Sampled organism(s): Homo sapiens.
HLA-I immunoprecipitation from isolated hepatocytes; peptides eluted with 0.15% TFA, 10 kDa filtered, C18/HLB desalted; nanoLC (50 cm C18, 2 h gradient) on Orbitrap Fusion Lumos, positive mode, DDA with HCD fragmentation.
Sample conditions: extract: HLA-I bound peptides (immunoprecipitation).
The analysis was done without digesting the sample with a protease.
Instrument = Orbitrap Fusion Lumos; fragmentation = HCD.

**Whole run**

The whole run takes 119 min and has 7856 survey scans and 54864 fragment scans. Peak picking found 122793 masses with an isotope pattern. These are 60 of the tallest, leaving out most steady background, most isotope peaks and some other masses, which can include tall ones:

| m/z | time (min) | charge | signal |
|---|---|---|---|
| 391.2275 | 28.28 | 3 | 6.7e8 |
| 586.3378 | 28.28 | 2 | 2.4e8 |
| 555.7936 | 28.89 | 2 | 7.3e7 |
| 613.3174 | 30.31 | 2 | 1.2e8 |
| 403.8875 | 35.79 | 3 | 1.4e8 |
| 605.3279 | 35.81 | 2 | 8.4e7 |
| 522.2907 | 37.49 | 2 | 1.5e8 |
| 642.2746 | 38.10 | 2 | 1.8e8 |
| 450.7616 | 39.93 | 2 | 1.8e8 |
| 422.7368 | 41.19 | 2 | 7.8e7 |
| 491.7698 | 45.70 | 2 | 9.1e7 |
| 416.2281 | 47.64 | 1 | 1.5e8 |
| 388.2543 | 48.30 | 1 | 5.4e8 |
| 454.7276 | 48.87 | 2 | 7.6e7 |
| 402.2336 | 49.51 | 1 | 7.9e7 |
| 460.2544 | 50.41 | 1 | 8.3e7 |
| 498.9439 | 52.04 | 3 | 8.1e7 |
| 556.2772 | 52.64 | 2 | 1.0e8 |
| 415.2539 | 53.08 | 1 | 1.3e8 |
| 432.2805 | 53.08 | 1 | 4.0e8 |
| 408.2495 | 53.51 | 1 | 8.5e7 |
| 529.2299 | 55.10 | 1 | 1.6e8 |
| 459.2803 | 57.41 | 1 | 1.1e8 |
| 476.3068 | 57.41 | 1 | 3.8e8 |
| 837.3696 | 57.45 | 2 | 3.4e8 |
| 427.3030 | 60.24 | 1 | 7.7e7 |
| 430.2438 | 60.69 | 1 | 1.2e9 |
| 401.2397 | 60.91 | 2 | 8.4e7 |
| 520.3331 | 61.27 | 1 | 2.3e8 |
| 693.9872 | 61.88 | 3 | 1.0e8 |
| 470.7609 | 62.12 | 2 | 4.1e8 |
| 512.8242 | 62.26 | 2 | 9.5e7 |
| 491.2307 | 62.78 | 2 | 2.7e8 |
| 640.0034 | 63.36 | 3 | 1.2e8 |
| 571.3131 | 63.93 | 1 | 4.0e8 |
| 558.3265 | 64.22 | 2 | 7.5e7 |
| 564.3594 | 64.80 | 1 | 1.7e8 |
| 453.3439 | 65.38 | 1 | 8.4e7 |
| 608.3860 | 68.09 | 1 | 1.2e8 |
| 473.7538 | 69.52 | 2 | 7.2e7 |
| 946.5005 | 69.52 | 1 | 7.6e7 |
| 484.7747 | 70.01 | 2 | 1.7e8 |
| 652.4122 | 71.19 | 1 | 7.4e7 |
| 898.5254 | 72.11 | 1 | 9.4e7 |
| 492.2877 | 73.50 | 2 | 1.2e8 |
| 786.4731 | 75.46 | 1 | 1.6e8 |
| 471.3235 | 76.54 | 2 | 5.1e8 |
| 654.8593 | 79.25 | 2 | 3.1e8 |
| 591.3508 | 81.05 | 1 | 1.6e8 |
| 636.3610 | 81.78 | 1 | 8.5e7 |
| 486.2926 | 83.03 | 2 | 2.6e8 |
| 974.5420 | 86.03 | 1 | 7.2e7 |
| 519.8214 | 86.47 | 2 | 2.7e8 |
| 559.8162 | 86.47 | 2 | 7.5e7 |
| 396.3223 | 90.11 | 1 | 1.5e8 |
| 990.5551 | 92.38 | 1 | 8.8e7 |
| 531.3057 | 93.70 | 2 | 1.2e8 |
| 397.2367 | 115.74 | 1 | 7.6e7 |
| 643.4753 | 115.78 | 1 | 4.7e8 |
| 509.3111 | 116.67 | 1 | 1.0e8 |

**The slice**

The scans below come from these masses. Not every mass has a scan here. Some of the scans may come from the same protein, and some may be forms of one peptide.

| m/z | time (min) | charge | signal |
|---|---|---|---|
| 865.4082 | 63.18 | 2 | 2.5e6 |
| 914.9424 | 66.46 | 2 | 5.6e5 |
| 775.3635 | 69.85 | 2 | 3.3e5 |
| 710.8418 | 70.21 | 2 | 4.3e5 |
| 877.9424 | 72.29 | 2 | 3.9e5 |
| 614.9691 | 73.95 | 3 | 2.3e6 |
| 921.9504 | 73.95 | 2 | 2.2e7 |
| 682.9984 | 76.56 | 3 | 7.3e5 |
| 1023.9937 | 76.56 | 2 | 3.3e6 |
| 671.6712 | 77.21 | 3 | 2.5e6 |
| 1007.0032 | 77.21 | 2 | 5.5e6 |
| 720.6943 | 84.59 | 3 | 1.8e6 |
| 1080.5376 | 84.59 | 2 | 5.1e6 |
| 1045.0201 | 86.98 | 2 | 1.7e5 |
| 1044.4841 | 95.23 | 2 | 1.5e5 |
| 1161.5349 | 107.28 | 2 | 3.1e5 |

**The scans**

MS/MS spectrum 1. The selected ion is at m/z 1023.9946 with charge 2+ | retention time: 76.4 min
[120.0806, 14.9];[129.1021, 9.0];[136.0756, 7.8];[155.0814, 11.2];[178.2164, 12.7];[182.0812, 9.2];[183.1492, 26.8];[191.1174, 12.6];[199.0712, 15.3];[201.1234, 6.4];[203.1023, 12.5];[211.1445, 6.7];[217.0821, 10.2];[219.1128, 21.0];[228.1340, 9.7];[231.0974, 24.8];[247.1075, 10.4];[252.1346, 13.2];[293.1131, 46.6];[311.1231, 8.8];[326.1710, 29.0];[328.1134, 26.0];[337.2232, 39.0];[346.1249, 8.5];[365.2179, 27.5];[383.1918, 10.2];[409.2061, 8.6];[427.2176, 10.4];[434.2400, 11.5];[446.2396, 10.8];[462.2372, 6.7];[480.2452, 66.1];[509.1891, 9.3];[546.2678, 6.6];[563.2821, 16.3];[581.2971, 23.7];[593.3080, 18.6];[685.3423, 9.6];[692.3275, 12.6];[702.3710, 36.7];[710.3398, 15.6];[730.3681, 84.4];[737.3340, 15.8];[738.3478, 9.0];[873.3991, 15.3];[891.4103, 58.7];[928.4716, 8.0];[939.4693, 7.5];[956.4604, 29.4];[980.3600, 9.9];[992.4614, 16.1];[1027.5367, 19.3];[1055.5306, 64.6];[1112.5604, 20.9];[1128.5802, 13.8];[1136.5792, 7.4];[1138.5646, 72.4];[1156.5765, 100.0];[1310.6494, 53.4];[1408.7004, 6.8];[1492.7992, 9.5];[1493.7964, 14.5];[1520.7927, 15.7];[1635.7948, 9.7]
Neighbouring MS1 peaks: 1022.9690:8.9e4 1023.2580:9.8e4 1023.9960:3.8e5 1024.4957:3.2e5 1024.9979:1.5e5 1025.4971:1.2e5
Fragment matches: 182.0812 is y(1) +Y | 311.1231 is y(2) +E | 737.3340 is y(6) | 891.4103 is y(8) +PG | 992.4614 is y(9) +T | 219.1128 is b(2) +FA | 446.2396 is b(4) +VQ | 593.3080 is b(5) +F | 730.3681 is b(6) +H | 956.4604 is b(8) +PE | 1055.5306 is b(9) +V | 1156.5765 is b(10) +T | 1310.6494 is b(12) +PG | 1520.7927 is b(14) +PI | 293.1131 is y(2)-H2O | 509.1891 is y(4)-H2O | 873.3991 is y(8)-H2O | 1138.5646 is b(10)-H2O | 191.1174 is a(2) | 702.3710 is a(6) | 928.4716 is a(8) | 1027.5367 is a(9) | 1128.5802 is a(10) | 1492.7992 is a(14) | 155.0814 is int. PG | 183.1492 is int. PI-CO | 199.0712 is int. DT-H2O | 201.1234 is int. VT | 203.1023 is int. TE-CO | 211.1445 is int. PI | 217.0821 is int. DT | 228.1340 is int. VQ | 231.0974 is int. TE | 252.1346 is int. PGP | 326.1710 is int. PEV | 328.1134 is int. DTE-H2O | 346.1249 is int. DTE | 365.2179 is int. PGPI | 383.1918 is int. GPID | 427.2176 is int. PEVT | 480.2452 is int. PGPID | 581.2971 is int. PEVTPG | 120.0806 is imm(F) | 136.0756 is imm(Y) | 1493.7964 is a(14) 13C
Likeliest peptide: FAVQFHPEVTPGPIDTEY - almost certain
From: Carbamoyl-phosphate synthase [ammonia], mitochondrial (CPS1, P31327)

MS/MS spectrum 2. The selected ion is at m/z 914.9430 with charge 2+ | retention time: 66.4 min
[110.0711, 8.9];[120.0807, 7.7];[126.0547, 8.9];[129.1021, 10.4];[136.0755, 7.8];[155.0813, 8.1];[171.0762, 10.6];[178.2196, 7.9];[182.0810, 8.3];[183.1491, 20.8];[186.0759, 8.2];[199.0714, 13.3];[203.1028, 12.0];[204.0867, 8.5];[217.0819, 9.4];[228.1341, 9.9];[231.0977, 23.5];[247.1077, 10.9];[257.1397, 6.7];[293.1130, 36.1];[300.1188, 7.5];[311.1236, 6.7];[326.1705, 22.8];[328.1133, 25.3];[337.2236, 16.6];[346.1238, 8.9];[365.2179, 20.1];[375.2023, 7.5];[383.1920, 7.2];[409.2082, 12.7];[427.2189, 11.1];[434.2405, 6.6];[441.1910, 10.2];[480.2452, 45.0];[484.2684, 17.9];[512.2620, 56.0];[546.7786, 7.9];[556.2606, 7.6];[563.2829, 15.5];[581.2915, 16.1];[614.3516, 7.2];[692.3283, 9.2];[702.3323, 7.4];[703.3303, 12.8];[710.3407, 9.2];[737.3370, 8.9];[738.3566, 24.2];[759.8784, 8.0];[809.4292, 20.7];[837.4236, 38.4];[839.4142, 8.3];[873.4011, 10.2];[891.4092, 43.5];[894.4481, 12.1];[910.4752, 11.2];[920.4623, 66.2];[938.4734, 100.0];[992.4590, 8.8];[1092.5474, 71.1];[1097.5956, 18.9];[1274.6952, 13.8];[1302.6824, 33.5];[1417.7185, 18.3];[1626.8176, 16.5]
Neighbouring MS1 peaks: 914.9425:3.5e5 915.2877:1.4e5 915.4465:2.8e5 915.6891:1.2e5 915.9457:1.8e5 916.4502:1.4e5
Relative to scan 1, the neutral mass is about 218.10 Da lighter. Recurring here: that scan's y(1), y(2), y(6), y(8) and y(9). Moved by the same mass: scan 1's b(4) to 228.1341 (b(2) here), b(5) to 375.2023 (b(3) here), b(6) to 512.2620 (b(4) here), b(8) to 738.3566 (b(6) here), b(9) to 837.4236 (b(7) here).
Fragment matches: 182.0810 is y(1) +Y | 311.1236 is y(2) +E | 737.3370 is y(6) | 891.4092 is y(8) +PG | 992.4590 is y(9) +T | 228.1341 is b(2) +VQ | 375.2023 is b(3) +F | 512.2620 is b(4) +H | 738.3566 is b(6) +PE | 837.4236 is b(7) +V | 938.4734 is b(8) +T | 1092.5474 is b(10) +PG | 546.7786 is b(10)++ | 1302.6824 is b(12) +PI | 1417.7185 is b(13) +D | 759.8784 is b(14)++ +T | 293.1130 is y(2)-H2O | 873.4011 is y(8)-H2O | 920.4623 is b(8)-H2O | 484.2684 is a(4) | 809.4292 is a(7) | 910.4752 is a(8) | 1274.6952 is a(12) | 155.0813 is int. PG | 199.0714 is int. DT-H2O | 203.1028 is int. TE-CO | 217.0819 is int. DT | 231.0977 is int. TE | 326.1705 is int. PEV | 328.1133 is int. DTE-H2O | 346.1238 is int. DTE | 365.2179 is int. PGPI | 383.1920 is int. GPID | 427.2189 is int. PEVT | 480.2452 is int. PGPID | 556.2606 is int. PIDTE | 581.2915 is int. PEVTPG | 110.0711 is imm(H) | 120.0807 is imm(F) | 136.0755 is imm(Y)
Likeliest peptide: VQFHPEVTPGPIDTEY - almost certain
From: Carbamoyl-phosphate synthase [ammonia], mitochondrial (CPS1, P31327)

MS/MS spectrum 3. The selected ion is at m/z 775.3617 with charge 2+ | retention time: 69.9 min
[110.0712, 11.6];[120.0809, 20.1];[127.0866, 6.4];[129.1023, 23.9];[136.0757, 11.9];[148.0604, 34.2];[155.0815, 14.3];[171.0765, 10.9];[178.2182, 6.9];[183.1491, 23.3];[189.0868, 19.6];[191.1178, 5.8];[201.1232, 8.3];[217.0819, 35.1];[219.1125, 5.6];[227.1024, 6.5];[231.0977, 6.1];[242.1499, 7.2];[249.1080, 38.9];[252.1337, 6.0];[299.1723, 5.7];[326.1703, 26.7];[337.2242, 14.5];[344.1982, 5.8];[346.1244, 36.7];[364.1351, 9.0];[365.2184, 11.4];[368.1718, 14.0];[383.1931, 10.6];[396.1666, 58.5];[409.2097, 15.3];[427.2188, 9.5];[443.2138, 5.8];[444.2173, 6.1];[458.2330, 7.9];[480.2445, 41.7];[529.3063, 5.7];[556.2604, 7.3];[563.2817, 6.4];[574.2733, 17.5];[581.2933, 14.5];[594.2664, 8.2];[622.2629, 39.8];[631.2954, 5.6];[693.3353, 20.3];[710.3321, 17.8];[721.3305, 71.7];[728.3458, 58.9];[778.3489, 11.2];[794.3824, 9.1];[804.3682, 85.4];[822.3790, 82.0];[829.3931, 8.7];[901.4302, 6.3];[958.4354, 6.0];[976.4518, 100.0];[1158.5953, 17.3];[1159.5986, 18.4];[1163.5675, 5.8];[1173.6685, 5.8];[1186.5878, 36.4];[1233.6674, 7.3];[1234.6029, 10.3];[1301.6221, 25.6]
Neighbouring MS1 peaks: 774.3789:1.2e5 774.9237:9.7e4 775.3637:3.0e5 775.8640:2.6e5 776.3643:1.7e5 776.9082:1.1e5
Fragment matches: 148.0604 is y(1) +E | 249.1080 is y(2) +T | 364.1351 is y(3) +D | 574.2733 is y(5) +PI | 631.2954 is y(6) +G | 728.3458 is y(7) +P | 829.3931 is y(8) +T | 396.1666 is b(3) +[-17.0265]-QFH | 622.2629 is b(5) +PE | 721.3305 is b(6) +V | 822.3790 is b(7) +T | 976.4518 is b(9) +PG | 1186.5878 is b(11) +PI | 1301.6221 is b(12) +D | 231.0977 is y(2)-H2O | 346.1244 is y(3)-H2O | 556.2604 is y(5)-H2O | 710.3321 is y(7)-H2O | 804.3682 is b(7)-H2O | 958.4354 is b(9)-H2O | 368.1718 is a(3) | 594.2664 is a(5) | 693.3353 is a(6) | 794.3824 is a(7) | 1158.5953 is a(11) | 127.0866 is int. PG-CO | 155.0815 is int. PG | 189.0868 is int. DT-CO | 201.1232 is int. VT | 217.0819 is int. DT | 227.1024 is int. PE | 252.1337 is int. PGP | 326.1703 is int. PEV | 365.2184 is int. PGPI | 383.1931 is int. GPID | 427.2188 is int. PEVT | 480.2445 is int. PGPID | 581.2933 is int. PEVTPG | 110.0712 is imm(H) | 120.0809 is imm(F) | 1159.5986 is a(11) 13C
Likeliest peptide: [-17.0265]-QFHPEVTPGPIDTE - almost certain
From: Carbamoyl-phosphate synthase [ammonia], mitochondrial (CPS1, P31327)

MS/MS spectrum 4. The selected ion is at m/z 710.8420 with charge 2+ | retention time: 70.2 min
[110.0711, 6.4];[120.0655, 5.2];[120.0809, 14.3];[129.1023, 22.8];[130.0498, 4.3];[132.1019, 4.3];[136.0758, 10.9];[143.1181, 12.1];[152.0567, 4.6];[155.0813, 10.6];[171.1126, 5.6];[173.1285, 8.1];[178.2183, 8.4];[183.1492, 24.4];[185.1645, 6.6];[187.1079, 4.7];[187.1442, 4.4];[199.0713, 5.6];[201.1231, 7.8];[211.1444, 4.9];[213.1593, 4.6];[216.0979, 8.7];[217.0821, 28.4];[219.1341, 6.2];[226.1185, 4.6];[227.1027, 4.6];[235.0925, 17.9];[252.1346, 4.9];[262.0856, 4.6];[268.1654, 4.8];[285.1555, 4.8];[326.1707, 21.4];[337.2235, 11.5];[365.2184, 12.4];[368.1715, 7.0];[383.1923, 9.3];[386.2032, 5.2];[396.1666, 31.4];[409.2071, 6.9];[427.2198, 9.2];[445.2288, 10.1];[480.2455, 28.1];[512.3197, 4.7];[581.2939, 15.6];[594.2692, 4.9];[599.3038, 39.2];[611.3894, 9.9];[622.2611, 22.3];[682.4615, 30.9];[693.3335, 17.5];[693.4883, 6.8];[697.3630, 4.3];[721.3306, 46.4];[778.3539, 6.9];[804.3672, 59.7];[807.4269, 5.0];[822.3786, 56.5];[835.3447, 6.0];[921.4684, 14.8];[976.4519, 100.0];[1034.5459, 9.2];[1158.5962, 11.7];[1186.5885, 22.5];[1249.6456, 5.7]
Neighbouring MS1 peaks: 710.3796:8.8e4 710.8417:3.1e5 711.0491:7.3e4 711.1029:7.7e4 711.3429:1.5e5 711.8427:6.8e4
Against scan 3, this peptide measures about 129.04 Da lighter. Recurring here: that scan's b(3), b(5), b(6), b(7), b(9) and b(11). Moved by the same mass: that scan's y(2) to 120.0655 (y(1) here), y(3) to 235.0925 (y(2) here), y(5) to 445.2288 (y(4) here), y(7) to 599.3038 (y(6) here).
Fragment matches: 120.0655 is y(1) +T | 235.0925 is y(2) +D | 445.2288 is y(4) +PI | 599.3038 is y(6) +PG | 396.1666 is b(3) +[-17.0265]-QFH | 622.2611 is b(5) +PE | 721.3306 is b(6) +V | 822.3786 is b(7) +T | 976.4519 is b(9) +PG | 1186.5885 is b(11) +PI | 217.0821 is y(2)-H2O | 427.2198 is y(4)-H2O | 581.2939 is y(6)-H2O | 804.3672 is b(7)-H2O | 368.1715 is a(3) | 594.2692 is a(5) | 693.3335 is a(6) | 1158.5962 is a(11) | 155.0813 is int. PG | 173.1285 is int. VT-CO | 183.1492 is int. PI-CO | 201.1231 is int. VT | 211.1444 is int. PI | 227.1027 is int. PE | 252.1346 is int. PGP | 268.1654 is int. GPI | 326.1707 is int. PEV | 383.1923 is int. GPID | 480.2455 is int. PGPID | 110.0711 is imm(H) | 120.0809 is imm(F)
Likeliest peptide: [-17.0265]-QFHPEVTPGPIDT - almost certain
From: Carbamoyl-phosphate synthase [ammonia], mitochondrial (CPS1, P31327)
Looks chimeric with: AVNTLNEALEFAK (2+, m/z 710.38): 171.1126 is b(2) | 285.1555 is b(3) | 365.2184 is y(3) | 386.2032 is b(4) | 807.4269 is y(7) | 921.4684 is y(8) | 1034.5459 is y(9) | 1249.6456 is y(11)

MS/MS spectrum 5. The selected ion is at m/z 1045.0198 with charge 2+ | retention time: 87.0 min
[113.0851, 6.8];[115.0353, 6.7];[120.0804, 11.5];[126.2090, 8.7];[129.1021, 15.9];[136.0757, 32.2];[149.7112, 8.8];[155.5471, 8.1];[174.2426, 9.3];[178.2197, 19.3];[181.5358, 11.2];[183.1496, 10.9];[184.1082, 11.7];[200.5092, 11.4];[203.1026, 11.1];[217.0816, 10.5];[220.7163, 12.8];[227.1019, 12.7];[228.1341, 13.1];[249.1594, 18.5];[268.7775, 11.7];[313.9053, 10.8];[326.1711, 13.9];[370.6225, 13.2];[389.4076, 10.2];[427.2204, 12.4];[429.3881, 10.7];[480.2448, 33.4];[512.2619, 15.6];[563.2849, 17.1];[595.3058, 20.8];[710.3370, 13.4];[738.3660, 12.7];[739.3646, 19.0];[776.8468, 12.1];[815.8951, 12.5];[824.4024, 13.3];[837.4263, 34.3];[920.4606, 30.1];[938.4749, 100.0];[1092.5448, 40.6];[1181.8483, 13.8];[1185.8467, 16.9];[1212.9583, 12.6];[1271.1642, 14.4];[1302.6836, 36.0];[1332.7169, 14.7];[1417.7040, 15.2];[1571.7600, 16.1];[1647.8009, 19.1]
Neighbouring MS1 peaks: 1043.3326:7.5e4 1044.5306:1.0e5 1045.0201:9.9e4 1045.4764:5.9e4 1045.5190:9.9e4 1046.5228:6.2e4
Against scan 2, this peptide measures about 260.15 Da heavier. The peaks in common include that scan's b(2), b(4), b(6), b(7), b(8), b(10), b(12) and b(13).
Fragment matches: 228.1341 is b(2) +VQ | 512.2619 is b(4) +FH | 738.3660 is b(6) +PE | 837.4263 is b(7) +V | 938.4749 is b(8) +T | 1092.5448 is b(10) +PG | 595.3058 is b(11)++ +P | 1302.6836 is b(12) +I | 1417.7040 is b(13) +D | 1647.8009 is b(15) +TE | 824.4024 is b(15)++ | 920.4606 is b(8)-H2O | 815.8951 is b(15)-NH3++ | 217.0816 is int. DT | 227.1019 is int. PE | 326.1711 is int. PEV | 427.2204 is int. PEVT | 480.2448 is int. PGPID | 120.0804 is imm(F) | 136.0757 is imm(Y)
Likeliest peptide: VQFHPEVTPGPIDTEYLF - almost certain
From: Carbamoyl-phosphate synthase [ammonia], mitochondrial (CPS1, P31327)

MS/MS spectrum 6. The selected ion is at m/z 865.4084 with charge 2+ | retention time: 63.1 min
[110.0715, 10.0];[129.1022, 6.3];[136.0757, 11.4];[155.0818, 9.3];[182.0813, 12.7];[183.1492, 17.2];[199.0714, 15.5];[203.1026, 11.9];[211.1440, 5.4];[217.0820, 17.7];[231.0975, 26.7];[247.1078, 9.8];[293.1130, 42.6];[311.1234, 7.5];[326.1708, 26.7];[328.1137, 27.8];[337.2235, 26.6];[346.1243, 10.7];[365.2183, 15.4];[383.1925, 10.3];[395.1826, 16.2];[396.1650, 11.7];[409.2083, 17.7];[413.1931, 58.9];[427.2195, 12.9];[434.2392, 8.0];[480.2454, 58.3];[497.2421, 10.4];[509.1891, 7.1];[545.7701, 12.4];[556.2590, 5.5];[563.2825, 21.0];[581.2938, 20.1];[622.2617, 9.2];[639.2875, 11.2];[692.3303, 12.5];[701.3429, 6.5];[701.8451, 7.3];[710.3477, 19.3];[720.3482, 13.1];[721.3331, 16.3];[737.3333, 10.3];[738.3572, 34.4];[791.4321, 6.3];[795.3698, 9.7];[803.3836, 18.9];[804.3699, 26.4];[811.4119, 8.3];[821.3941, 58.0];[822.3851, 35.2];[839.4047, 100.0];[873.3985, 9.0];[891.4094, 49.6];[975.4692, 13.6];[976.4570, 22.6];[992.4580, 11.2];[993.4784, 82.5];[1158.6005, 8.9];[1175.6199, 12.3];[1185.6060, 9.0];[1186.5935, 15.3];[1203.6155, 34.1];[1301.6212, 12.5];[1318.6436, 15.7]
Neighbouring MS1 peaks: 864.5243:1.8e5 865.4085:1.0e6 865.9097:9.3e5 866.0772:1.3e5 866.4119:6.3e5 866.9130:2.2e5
Against scan 2, this peptide measures about 99.07 Da lighter. Shared peaks include that scan's y(1), y(2), y(6), y(8) and y(9). Moved by the same mass: scan 2's b(4) to 413.1931 (b(3) here), b(6) to 639.2875 (b(5) here), b(7) to 738.3572 (b(6) here), b(8) to 839.4047 (b(7) here), b(10) to 993.4784 (b(9) here).
Fragment matches: 182.0813 is y(1) +Y | 311.1234 is y(2) +E | 737.3333 is y(6) | 891.4094 is y(8) +PG | 992.4580 is y(9) +T | 413.1931 is b(3) +QFH | 639.2875 is b(5) +PE | 738.3572 is b(6) +V | 839.4047 is b(7) +T | 993.4784 is b(9) +PG | 497.2421 is b(9)++ | 545.7701 is b(10)++ +P | 1203.6155 is b(11) +I | 1318.6436 is b(12) +D | 710.3477 is b(13)++ +T | 293.1130 is y(2)-H2O | 509.1891 is y(4)-H2O | 873.3985 is y(8)-H2O | 395.1826 is b(3)-H2O | 396.1650 is b(3)-NH3 | 622.2617 is b(5)-NH3 | 720.3482 is b(6)-H2O | 721.3331 is b(6)-NH3 | 821.3941 is b(7)-H2O | 822.3851 is b(7)-NH3 | 975.4692 is b(9)-H2O | 976.4570 is b(9)-NH3 | 1185.6060 is b(11)-H2O | 1186.5935 is b(11)-NH3 | 1301.6212 is b(12)-NH3 | 701.3429 is b(13)-H2O++ | 811.4119 is a(7) | 1175.6199 is a(11) | 155.0818 is int. PG | 183.1492 is int. PI-CO | 199.0714 is int. DT-H2O | 203.1026 is int. TE-CO | 211.1440 is int. PI | 217.0820 is int. DT | 231.0975 is int. TE | 326.1708 is int. PEV | 328.1137 is int. DTE-H2O | 346.1243 is int. DTE | 365.2183 is int. PGPI | 383.1925 is int. GPID | 427.2195 is int. PEVT | 480.2454 is int. PGPID | 556.2590 is int. PIDTE | 581.2938 is int. PEVTPG | 110.0715 is imm(H) | 136.0757 is imm(Y) | 701.8451 is b(13)-H2O++ 13C
Likeliest peptide: QFHPEVTPGPIDTEY - almost certain
From: Carbamoyl-phosphate synthase [ammonia], mitochondrial (CPS1, P31327)

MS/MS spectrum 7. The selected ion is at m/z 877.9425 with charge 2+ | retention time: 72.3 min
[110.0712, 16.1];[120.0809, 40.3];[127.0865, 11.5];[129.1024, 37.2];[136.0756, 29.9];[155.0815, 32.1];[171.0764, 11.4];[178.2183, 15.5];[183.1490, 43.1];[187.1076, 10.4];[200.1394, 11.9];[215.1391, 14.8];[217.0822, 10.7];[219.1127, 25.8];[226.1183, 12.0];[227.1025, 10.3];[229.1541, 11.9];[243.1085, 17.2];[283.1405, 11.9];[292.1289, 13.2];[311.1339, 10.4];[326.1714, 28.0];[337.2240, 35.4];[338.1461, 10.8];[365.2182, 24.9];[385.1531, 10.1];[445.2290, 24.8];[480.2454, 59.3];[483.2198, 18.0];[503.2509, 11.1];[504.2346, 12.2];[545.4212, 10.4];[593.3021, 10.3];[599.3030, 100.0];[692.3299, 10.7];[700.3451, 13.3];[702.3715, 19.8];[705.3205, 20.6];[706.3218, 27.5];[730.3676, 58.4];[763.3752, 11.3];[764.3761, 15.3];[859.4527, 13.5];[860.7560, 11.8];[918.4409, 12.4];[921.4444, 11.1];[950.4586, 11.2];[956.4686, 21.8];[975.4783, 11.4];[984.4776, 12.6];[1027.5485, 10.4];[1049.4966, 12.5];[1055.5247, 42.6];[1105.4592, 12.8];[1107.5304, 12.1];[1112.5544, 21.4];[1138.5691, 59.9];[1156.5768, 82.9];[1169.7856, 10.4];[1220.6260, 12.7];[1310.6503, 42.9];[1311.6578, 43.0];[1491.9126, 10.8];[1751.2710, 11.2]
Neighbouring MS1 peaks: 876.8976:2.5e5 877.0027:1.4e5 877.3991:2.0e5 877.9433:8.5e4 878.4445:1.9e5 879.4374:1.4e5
Against scan 1, the neutral mass is about 292.10 Da lighter. The peaks in common include that scan's b(2), b(5), b(6), b(8), b(9), b(10) and b(12). Shifted by that mass: scan 1's y(6) to 445.2290 (y(4) here), y(8) to 599.3030 (y(6) here), y(9) to 700.3451 (y(7) here).
Fragment matches: 445.2290 is y(4) | 599.3030 is y(6) +PG | 700.3451 is y(7) +T | 219.1127 is b(2) +FA | 593.3021 is b(5) +VQF | 730.3676 is b(6) +H | 956.4686 is b(8) +PE | 1055.5247 is b(9) +V | 1156.5768 is b(10) +T | 1310.6503 is b(12) +PG | 217.0822 is y(2)-H2O | 1138.5691 is b(10)-H2O | 702.3715 is a(6) | 326.1714 is int. PEV | 365.2182 is int. PGPI | 480.2454 is int. PGPID | 110.0712 is imm(H) | 120.0809 is imm(F) | 1311.6578 is b(12) 13C
Likeliest peptide: FAVQFHPEVTPGPIDT - highly likely
From: Carbamoyl-phosphate synthase [ammonia], mitochondrial (CPS1, P31327)

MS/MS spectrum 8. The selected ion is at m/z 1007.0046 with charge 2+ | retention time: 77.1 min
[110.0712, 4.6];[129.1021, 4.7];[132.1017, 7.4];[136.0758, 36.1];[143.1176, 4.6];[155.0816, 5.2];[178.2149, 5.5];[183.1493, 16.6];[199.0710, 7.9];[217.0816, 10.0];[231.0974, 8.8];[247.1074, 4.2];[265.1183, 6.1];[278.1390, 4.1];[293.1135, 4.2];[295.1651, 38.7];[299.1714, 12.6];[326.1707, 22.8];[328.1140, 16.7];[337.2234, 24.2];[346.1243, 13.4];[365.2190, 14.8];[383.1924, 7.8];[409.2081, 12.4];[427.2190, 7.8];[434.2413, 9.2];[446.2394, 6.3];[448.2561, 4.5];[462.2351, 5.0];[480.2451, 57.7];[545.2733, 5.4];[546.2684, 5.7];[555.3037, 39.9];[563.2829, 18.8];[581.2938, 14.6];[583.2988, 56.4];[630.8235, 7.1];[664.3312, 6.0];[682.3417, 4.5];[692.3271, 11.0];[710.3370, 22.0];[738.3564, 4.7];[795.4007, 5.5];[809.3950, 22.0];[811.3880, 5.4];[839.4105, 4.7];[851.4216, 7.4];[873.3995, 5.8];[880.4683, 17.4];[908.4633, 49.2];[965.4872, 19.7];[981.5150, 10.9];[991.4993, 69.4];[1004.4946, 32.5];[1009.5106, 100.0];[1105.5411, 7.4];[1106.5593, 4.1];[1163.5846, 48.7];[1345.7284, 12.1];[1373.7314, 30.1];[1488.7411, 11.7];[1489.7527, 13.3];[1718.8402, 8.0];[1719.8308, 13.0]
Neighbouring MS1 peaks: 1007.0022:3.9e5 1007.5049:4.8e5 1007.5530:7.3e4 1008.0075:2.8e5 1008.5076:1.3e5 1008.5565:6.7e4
Fragment matches: 132.1017 is y(1) +L | 295.1651 is y(2) +Y | 1004.4946 is y(9) | 1105.5411 is y(10) +T | 299.1714 is b(3) +AVQ | 446.2394 is b(4) +F | 583.2988 is b(5) +H | 809.3950 is b(7) +PE | 908.4633 is b(8) +V | 1009.5106 is b(9) +T | 1106.5593 is b(10) +P | 1163.5846 is b(11) +G | 630.8235 is b(12)++ +P | 1373.7314 is b(13) +I | 1488.7411 is b(14) +D | 795.4007 is b(15)++ +T | 1718.8402 is b(16) +E | 991.4993 is b(9)-H2O | 545.2733 is b(10)-NH3++ | 143.1176 is a(2) | 555.3037 is a(5) | 880.4683 is a(8) | 981.5150 is a(9) | 1345.7284 is a(13) | 155.0816 is int. PG | 199.0710 is int. DT-H2O | 217.0816 is int. DT | 231.0974 is int. TE | 265.1183 is int. EY-CO | 293.1135 is int. EY | 326.1707 is int. PEV | 328.1140 is int. DTE-H2O | 346.1243 is int. DTE | 365.2190 is int. PGPI | 383.1924 is int. GPID | 427.2190 is int. PEVT | 480.2451 is int. PGPID | 581.2938 is int. PEVTPG | 110.0712 is imm(H) | 136.0758 is imm(Y) | 1489.7527 is b(14) 13C | 1719.8308 is b(16) 13C
Likeliest peptide: AVQFHPEVTPGPIDTEYL - almost certain
From: Carbamoyl-phosphate synthase [ammonia], mitochondrial (CPS1, P31327)

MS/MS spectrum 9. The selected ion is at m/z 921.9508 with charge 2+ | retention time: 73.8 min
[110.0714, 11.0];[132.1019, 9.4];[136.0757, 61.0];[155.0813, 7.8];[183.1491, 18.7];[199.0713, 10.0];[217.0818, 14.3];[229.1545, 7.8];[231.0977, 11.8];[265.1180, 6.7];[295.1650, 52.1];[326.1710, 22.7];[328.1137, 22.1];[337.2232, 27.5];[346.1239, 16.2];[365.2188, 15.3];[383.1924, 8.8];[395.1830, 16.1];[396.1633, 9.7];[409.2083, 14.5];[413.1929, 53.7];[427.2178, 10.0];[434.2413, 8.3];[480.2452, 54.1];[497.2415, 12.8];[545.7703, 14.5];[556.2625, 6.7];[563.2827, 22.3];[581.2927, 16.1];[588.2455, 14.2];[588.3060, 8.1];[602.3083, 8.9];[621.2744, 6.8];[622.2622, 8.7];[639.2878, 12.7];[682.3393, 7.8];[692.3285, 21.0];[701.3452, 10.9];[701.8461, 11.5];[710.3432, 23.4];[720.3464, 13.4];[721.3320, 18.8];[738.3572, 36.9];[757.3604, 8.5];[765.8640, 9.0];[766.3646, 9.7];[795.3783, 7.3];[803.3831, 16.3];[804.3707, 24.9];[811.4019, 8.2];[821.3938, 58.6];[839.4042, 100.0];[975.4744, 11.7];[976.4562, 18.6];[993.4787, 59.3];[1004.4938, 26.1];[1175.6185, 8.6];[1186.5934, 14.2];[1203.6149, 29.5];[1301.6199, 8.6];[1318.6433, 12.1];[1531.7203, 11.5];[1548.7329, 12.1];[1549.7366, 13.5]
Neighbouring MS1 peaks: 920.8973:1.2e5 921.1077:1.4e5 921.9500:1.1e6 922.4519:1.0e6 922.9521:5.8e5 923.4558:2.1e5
Relative to scan 6, this peptide measures about 113.08 Da heavier. Shared peaks include scan 6's b(6), b(7), b(9), b(9)++, b(10)++, b(11), b(12) and b(13)++. Shifted by that mass: that scan's y(1) to 295.1650 (y(2) here), y(8) to 1004.4938 (y(9) here).
Fragment matches: 132.1019 is y(1) +L | 295.1650 is y(2) +Y | 1004.4938 is y(9) | 413.1929 is b(3) +QFH | 639.2878 is b(5) +PE | 738.3572 is b(6) +V | 839.4042 is b(7) +T | 993.4787 is b(9) +PG | 497.2415 is b(9)++ | 545.7703 is b(10)++ +P | 1203.6149 is b(11) +I | 602.3083 is b(11)++ | 1318.6433 is b(12) +D | 710.3432 is b(13)++ +T | 1548.7329 is b(14) +E | 395.1830 is b(3)-H2O | 396.1633 is b(3)-NH3 | 621.2744 is b(5)-H2O | 622.2622 is b(5)-NH3 | 720.3464 is b(6)-H2O | 721.3320 is b(6)-NH3 | 821.3938 is b(7)-H2O | 975.4744 is b(9)-H2O | 976.4562 is b(9)-NH3 | 1186.5934 is b(11)-NH3 | 1301.6199 is b(12)-NH3 | 701.3452 is b(13)-H2O++ | 765.8640 is b(14)-H2O++ | 1175.6185 is a(11) | 155.0813 is int. PG | 199.0713 is int. DT-H2O | 217.0818 is int. DT | 231.0977 is int. TE | 326.1710 is int. PEV | 328.1137 is int. DTE-H2O | 346.1239 is int. DTE | 365.2188 is int. PGPI | 383.1924 is int. GPID | 427.2178 is int. PEVT | 480.2452 is int. PGPID | 556.2625 is int. PIDTE | 581.2927 is int. PEVTPG | 110.0714 is imm(H) | 136.0757 is imm(Y) | 701.8461 is b(13)-H2O++ 13C | 766.3646 is b(14)-H2O++ 13C | 1549.7366 is b(14) 13C
Likeliest peptide: QFHPEVTPGPIDTEYL - almost certain
From: Carbamoyl-phosphate synthase [ammonia], mitochondrial (CPS1, P31327)

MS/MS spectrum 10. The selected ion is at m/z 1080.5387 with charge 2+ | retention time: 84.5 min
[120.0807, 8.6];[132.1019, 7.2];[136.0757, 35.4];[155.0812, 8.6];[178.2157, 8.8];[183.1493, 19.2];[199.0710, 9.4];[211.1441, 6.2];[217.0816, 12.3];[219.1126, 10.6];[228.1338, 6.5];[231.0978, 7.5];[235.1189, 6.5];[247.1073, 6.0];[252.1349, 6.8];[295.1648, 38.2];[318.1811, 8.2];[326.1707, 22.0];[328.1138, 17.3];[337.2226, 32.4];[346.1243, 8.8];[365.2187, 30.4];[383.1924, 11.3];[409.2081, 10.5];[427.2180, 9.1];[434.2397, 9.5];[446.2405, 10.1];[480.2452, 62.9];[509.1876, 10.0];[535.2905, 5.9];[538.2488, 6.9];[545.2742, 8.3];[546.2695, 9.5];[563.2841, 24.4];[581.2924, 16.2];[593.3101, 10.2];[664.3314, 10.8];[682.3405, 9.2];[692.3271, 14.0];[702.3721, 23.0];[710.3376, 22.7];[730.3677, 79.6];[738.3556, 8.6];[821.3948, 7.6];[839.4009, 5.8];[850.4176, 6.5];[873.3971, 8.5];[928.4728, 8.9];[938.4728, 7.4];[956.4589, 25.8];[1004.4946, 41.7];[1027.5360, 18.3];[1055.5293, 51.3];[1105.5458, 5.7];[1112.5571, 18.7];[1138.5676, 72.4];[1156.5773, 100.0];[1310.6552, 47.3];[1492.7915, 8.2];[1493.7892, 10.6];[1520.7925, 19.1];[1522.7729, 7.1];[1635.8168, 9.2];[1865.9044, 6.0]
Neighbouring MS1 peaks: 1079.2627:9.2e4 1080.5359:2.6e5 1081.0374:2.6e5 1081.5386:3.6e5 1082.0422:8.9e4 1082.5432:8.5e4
Against scan 1, this peptide measures about 113.09 Da heavier. Shared peaks include that scan's b(4), b(5), b(6), b(8), b(9), b(10), b(12) and b(14). Shifted by that mass: that scan's y(1) to 295.1648 (y(2) here), y(6) to 850.4176 (y(7) here), y(8) to 1004.4946 (y(9) here), y(9) to 1105.5458 (y(10) here).
Fragment matches: 132.1019 is y(1) +L | 295.1648 is y(2) +Y | 850.4176 is y(7) | 1004.4946 is y(9) +PG | 1105.5458 is y(10) +T | 219.1126 is b(2) +FA | 318.1811 is b(3) +V | 446.2405 is b(4) +Q | 593.3101 is b(5) +F | 730.3677 is b(6) +H | 956.4589 is b(8) +PE | 1055.5293 is b(9) +V | 1156.5773 is b(10) +T | 1310.6552 is b(12) +PG | 1520.7925 is b(14) +PI | 1635.8168 is b(15) +D | 1865.9044 is b(17) +TE | 1138.5676 is b(10)-H2O | 702.3721 is a(6) | 928.4728 is a(8) | 1027.5360 is a(9) | 1492.7915 is a(14) | 155.0812 is int. PG | 183.1493 is int. PI-CO | 199.0710 is int. DT-H2O | 211.1441 is int. PI | 217.0816 is int. DT | 228.1338 is int. VQ | 231.0978 is int. TE | 235.1189 is int. HP | 252.1349 is int. PGP | 326.1707 is int. PEV | 328.1138 is int. DTE-H2O | 346.1243 is int. DTE | 365.2187 is int. PGPI | 383.1924 is int. GPID | 427.2180 is int. PEVT | 480.2452 is int. PGPID | 509.1876 is int. DTEY | 581.2924 is int. PEVTPG | 120.0807 is imm(F) | 136.0757 is imm(Y) | 1493.7892 is a(14) 13C
Likeliest peptide: FAVQFHPEVTPGPIDTEYL - almost certain
From: Carbamoyl-phosphate synthase [ammonia], mitochondrial (CPS1, P31327)

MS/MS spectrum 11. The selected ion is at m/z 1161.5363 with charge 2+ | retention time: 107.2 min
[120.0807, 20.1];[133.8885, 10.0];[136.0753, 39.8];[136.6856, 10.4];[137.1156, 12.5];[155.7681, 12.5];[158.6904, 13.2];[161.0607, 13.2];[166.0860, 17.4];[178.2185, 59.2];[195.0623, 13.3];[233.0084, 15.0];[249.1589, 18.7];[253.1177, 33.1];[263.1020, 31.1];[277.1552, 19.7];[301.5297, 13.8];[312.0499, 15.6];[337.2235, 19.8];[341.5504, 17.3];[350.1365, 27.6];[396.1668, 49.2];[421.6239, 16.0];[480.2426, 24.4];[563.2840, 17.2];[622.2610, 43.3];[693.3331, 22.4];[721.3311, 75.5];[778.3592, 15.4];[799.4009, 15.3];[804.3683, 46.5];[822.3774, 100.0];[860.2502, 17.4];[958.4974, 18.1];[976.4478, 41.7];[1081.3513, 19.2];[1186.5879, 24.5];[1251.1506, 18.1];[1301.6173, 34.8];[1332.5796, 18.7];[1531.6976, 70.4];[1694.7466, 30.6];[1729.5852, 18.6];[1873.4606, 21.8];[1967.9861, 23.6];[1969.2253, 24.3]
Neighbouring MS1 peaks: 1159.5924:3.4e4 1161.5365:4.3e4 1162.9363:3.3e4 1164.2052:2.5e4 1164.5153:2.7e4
Against scan 3, this peptide measures about 772.35 Da heavier. Recurring here: that scan's b(3), b(5), b(6), b(7), b(9), b(11) and b(12).
Fragment matches: 166.0860 is y(1) +F | 253.1177 is y(2) +S | 396.1668 is b(3) +[-17.0265]-QFH | 622.2610 is b(5) +PE | 721.3311 is b(6) +V | 822.3774 is b(7) +T | 976.4478 is b(9) +PG | 1186.5879 is b(11) +PI | 1301.6173 is b(12) +D | 1531.6976 is b(14) +TE | 350.1365 is y(3)-H2O | 804.3683 is b(7)-H2O | 693.3331 is a(6) | 249.1589 is int. YL-CO | 263.1020 is int. FD | 277.1552 is int. YL | 480.2426 is int. PGPID | 120.0807 is imm(F) | 136.0753 is imm(Y)
Likeliest peptide: [-17.0265]-QFHPEVTPGPIDTEYLFDSF - almost certain
From: Carbamoyl-phosphate synthase [ammonia], mitochondrial (CPS1, P31327)

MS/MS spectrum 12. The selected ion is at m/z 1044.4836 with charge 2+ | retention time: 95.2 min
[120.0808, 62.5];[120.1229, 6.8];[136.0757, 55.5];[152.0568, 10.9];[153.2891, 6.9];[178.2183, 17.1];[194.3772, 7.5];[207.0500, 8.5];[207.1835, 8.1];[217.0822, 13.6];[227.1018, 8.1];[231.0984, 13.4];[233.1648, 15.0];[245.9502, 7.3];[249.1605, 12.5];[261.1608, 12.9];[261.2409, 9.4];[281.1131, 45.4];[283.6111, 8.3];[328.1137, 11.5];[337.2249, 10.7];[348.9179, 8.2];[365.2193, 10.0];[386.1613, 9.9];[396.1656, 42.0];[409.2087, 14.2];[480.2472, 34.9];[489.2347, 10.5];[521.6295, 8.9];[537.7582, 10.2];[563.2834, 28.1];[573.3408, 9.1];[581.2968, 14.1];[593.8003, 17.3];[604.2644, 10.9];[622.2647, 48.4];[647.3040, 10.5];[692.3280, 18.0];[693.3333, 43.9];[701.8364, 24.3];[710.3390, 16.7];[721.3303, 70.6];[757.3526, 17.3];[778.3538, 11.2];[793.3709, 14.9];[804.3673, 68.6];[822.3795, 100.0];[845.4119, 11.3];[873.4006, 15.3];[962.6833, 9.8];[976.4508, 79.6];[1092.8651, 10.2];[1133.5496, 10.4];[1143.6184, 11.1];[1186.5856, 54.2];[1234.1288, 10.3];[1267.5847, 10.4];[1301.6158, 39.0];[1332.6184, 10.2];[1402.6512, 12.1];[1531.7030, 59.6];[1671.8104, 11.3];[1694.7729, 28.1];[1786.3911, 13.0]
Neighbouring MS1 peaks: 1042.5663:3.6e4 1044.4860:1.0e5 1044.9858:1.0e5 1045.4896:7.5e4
Relative to scan 11, the neutral mass is about 234.11 Da lighter. Shared peaks include that scan's b(3), b(5), b(6), b(7), b(9), b(11), b(12) and b(14).
Fragment matches: 281.1131 is y(2) +FD | 396.1656 is b(3) +[-17.0265]-QFH | 622.2647 is b(5) +PE | 721.3303 is b(6) +V | 822.3795 is b(7) +T | 976.4508 is b(9) +PG | 1186.5856 is b(11) +PI | 593.8003 is b(11)++ | 1301.6158 is b(12) +D | 1402.6512 is b(13) +T | 701.8364 is b(13)++ | 1531.7030 is b(14) +E | 1694.7729 is b(15) +Y | 804.3673 is b(7)-H2O | 757.3526 is b(14)-H2O++ | 693.3333 is a(6) | 217.0822 is int. DT | 227.1018 is int. PE | 231.0984 is int. TE | 233.1648 is int. LF-CO | 261.1608 is int. LF | 365.2193 is int. PGPI | 480.2472 is int. PGPID | 581.2968 is int. PEVTPG | 120.0808 is imm(F) | 136.0757 is imm(Y)
Likeliest peptide: [-17.0265]-QFHPEVTPGPIDTEYLFD - almost certain
From: Carbamoyl-phosphate synthase [ammonia], mitochondrial (CPS1, P31327)

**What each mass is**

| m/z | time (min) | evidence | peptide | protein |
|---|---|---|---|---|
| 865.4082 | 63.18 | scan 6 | QFHPEVTPGPIDTEY | CPS1 |
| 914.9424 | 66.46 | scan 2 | VQFHPEVTPGPIDTEY | CPS1 |
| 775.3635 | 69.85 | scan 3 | [-17.0265]-QFHPEVTPGPIDTE | CPS1 |
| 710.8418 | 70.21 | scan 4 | [-17.0265]-QFHPEVTPGPIDT | CPS1 |
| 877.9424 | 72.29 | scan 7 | FAVQFHPEVTPGPIDT | CPS1 |
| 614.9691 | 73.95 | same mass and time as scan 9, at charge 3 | QFHPEVTPGPIDTEYL | CPS1 |
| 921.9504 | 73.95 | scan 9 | QFHPEVTPGPIDTEYL | CPS1 |
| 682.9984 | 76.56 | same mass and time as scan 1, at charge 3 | FAVQFHPEVTPGPIDTEY | CPS1 |
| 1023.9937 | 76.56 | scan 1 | FAVQFHPEVTPGPIDTEY | CPS1 |
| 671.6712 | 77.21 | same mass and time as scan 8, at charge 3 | AVQFHPEVTPGPIDTEYL | CPS1 |
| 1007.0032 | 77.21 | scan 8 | AVQFHPEVTPGPIDTEYL | CPS1 |
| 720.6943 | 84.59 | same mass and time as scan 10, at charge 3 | FAVQFHPEVTPGPIDTEYL | CPS1 |
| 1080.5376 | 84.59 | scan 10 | FAVQFHPEVTPGPIDTEYL | CPS1 |
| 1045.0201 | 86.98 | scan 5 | VQFHPEVTPGPIDTEYLF | CPS1 |
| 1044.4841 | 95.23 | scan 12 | [-17.0265]-QFHPEVTPGPIDTEYLFD | CPS1 |
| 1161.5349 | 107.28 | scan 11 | [-17.0265]-QFHPEVTPGPIDTEYLFDSF | CPS1 |

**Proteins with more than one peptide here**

- Scans 1, 2, 3, 4, 5, 6, 7, 8, 9, 10, 11 and 12: 12 peptides of Carbamoyl-phosphate synthase [ammonia], mitochondrial (CPS1, P31327). These scans cover residues 372-394 of its 1500 residues.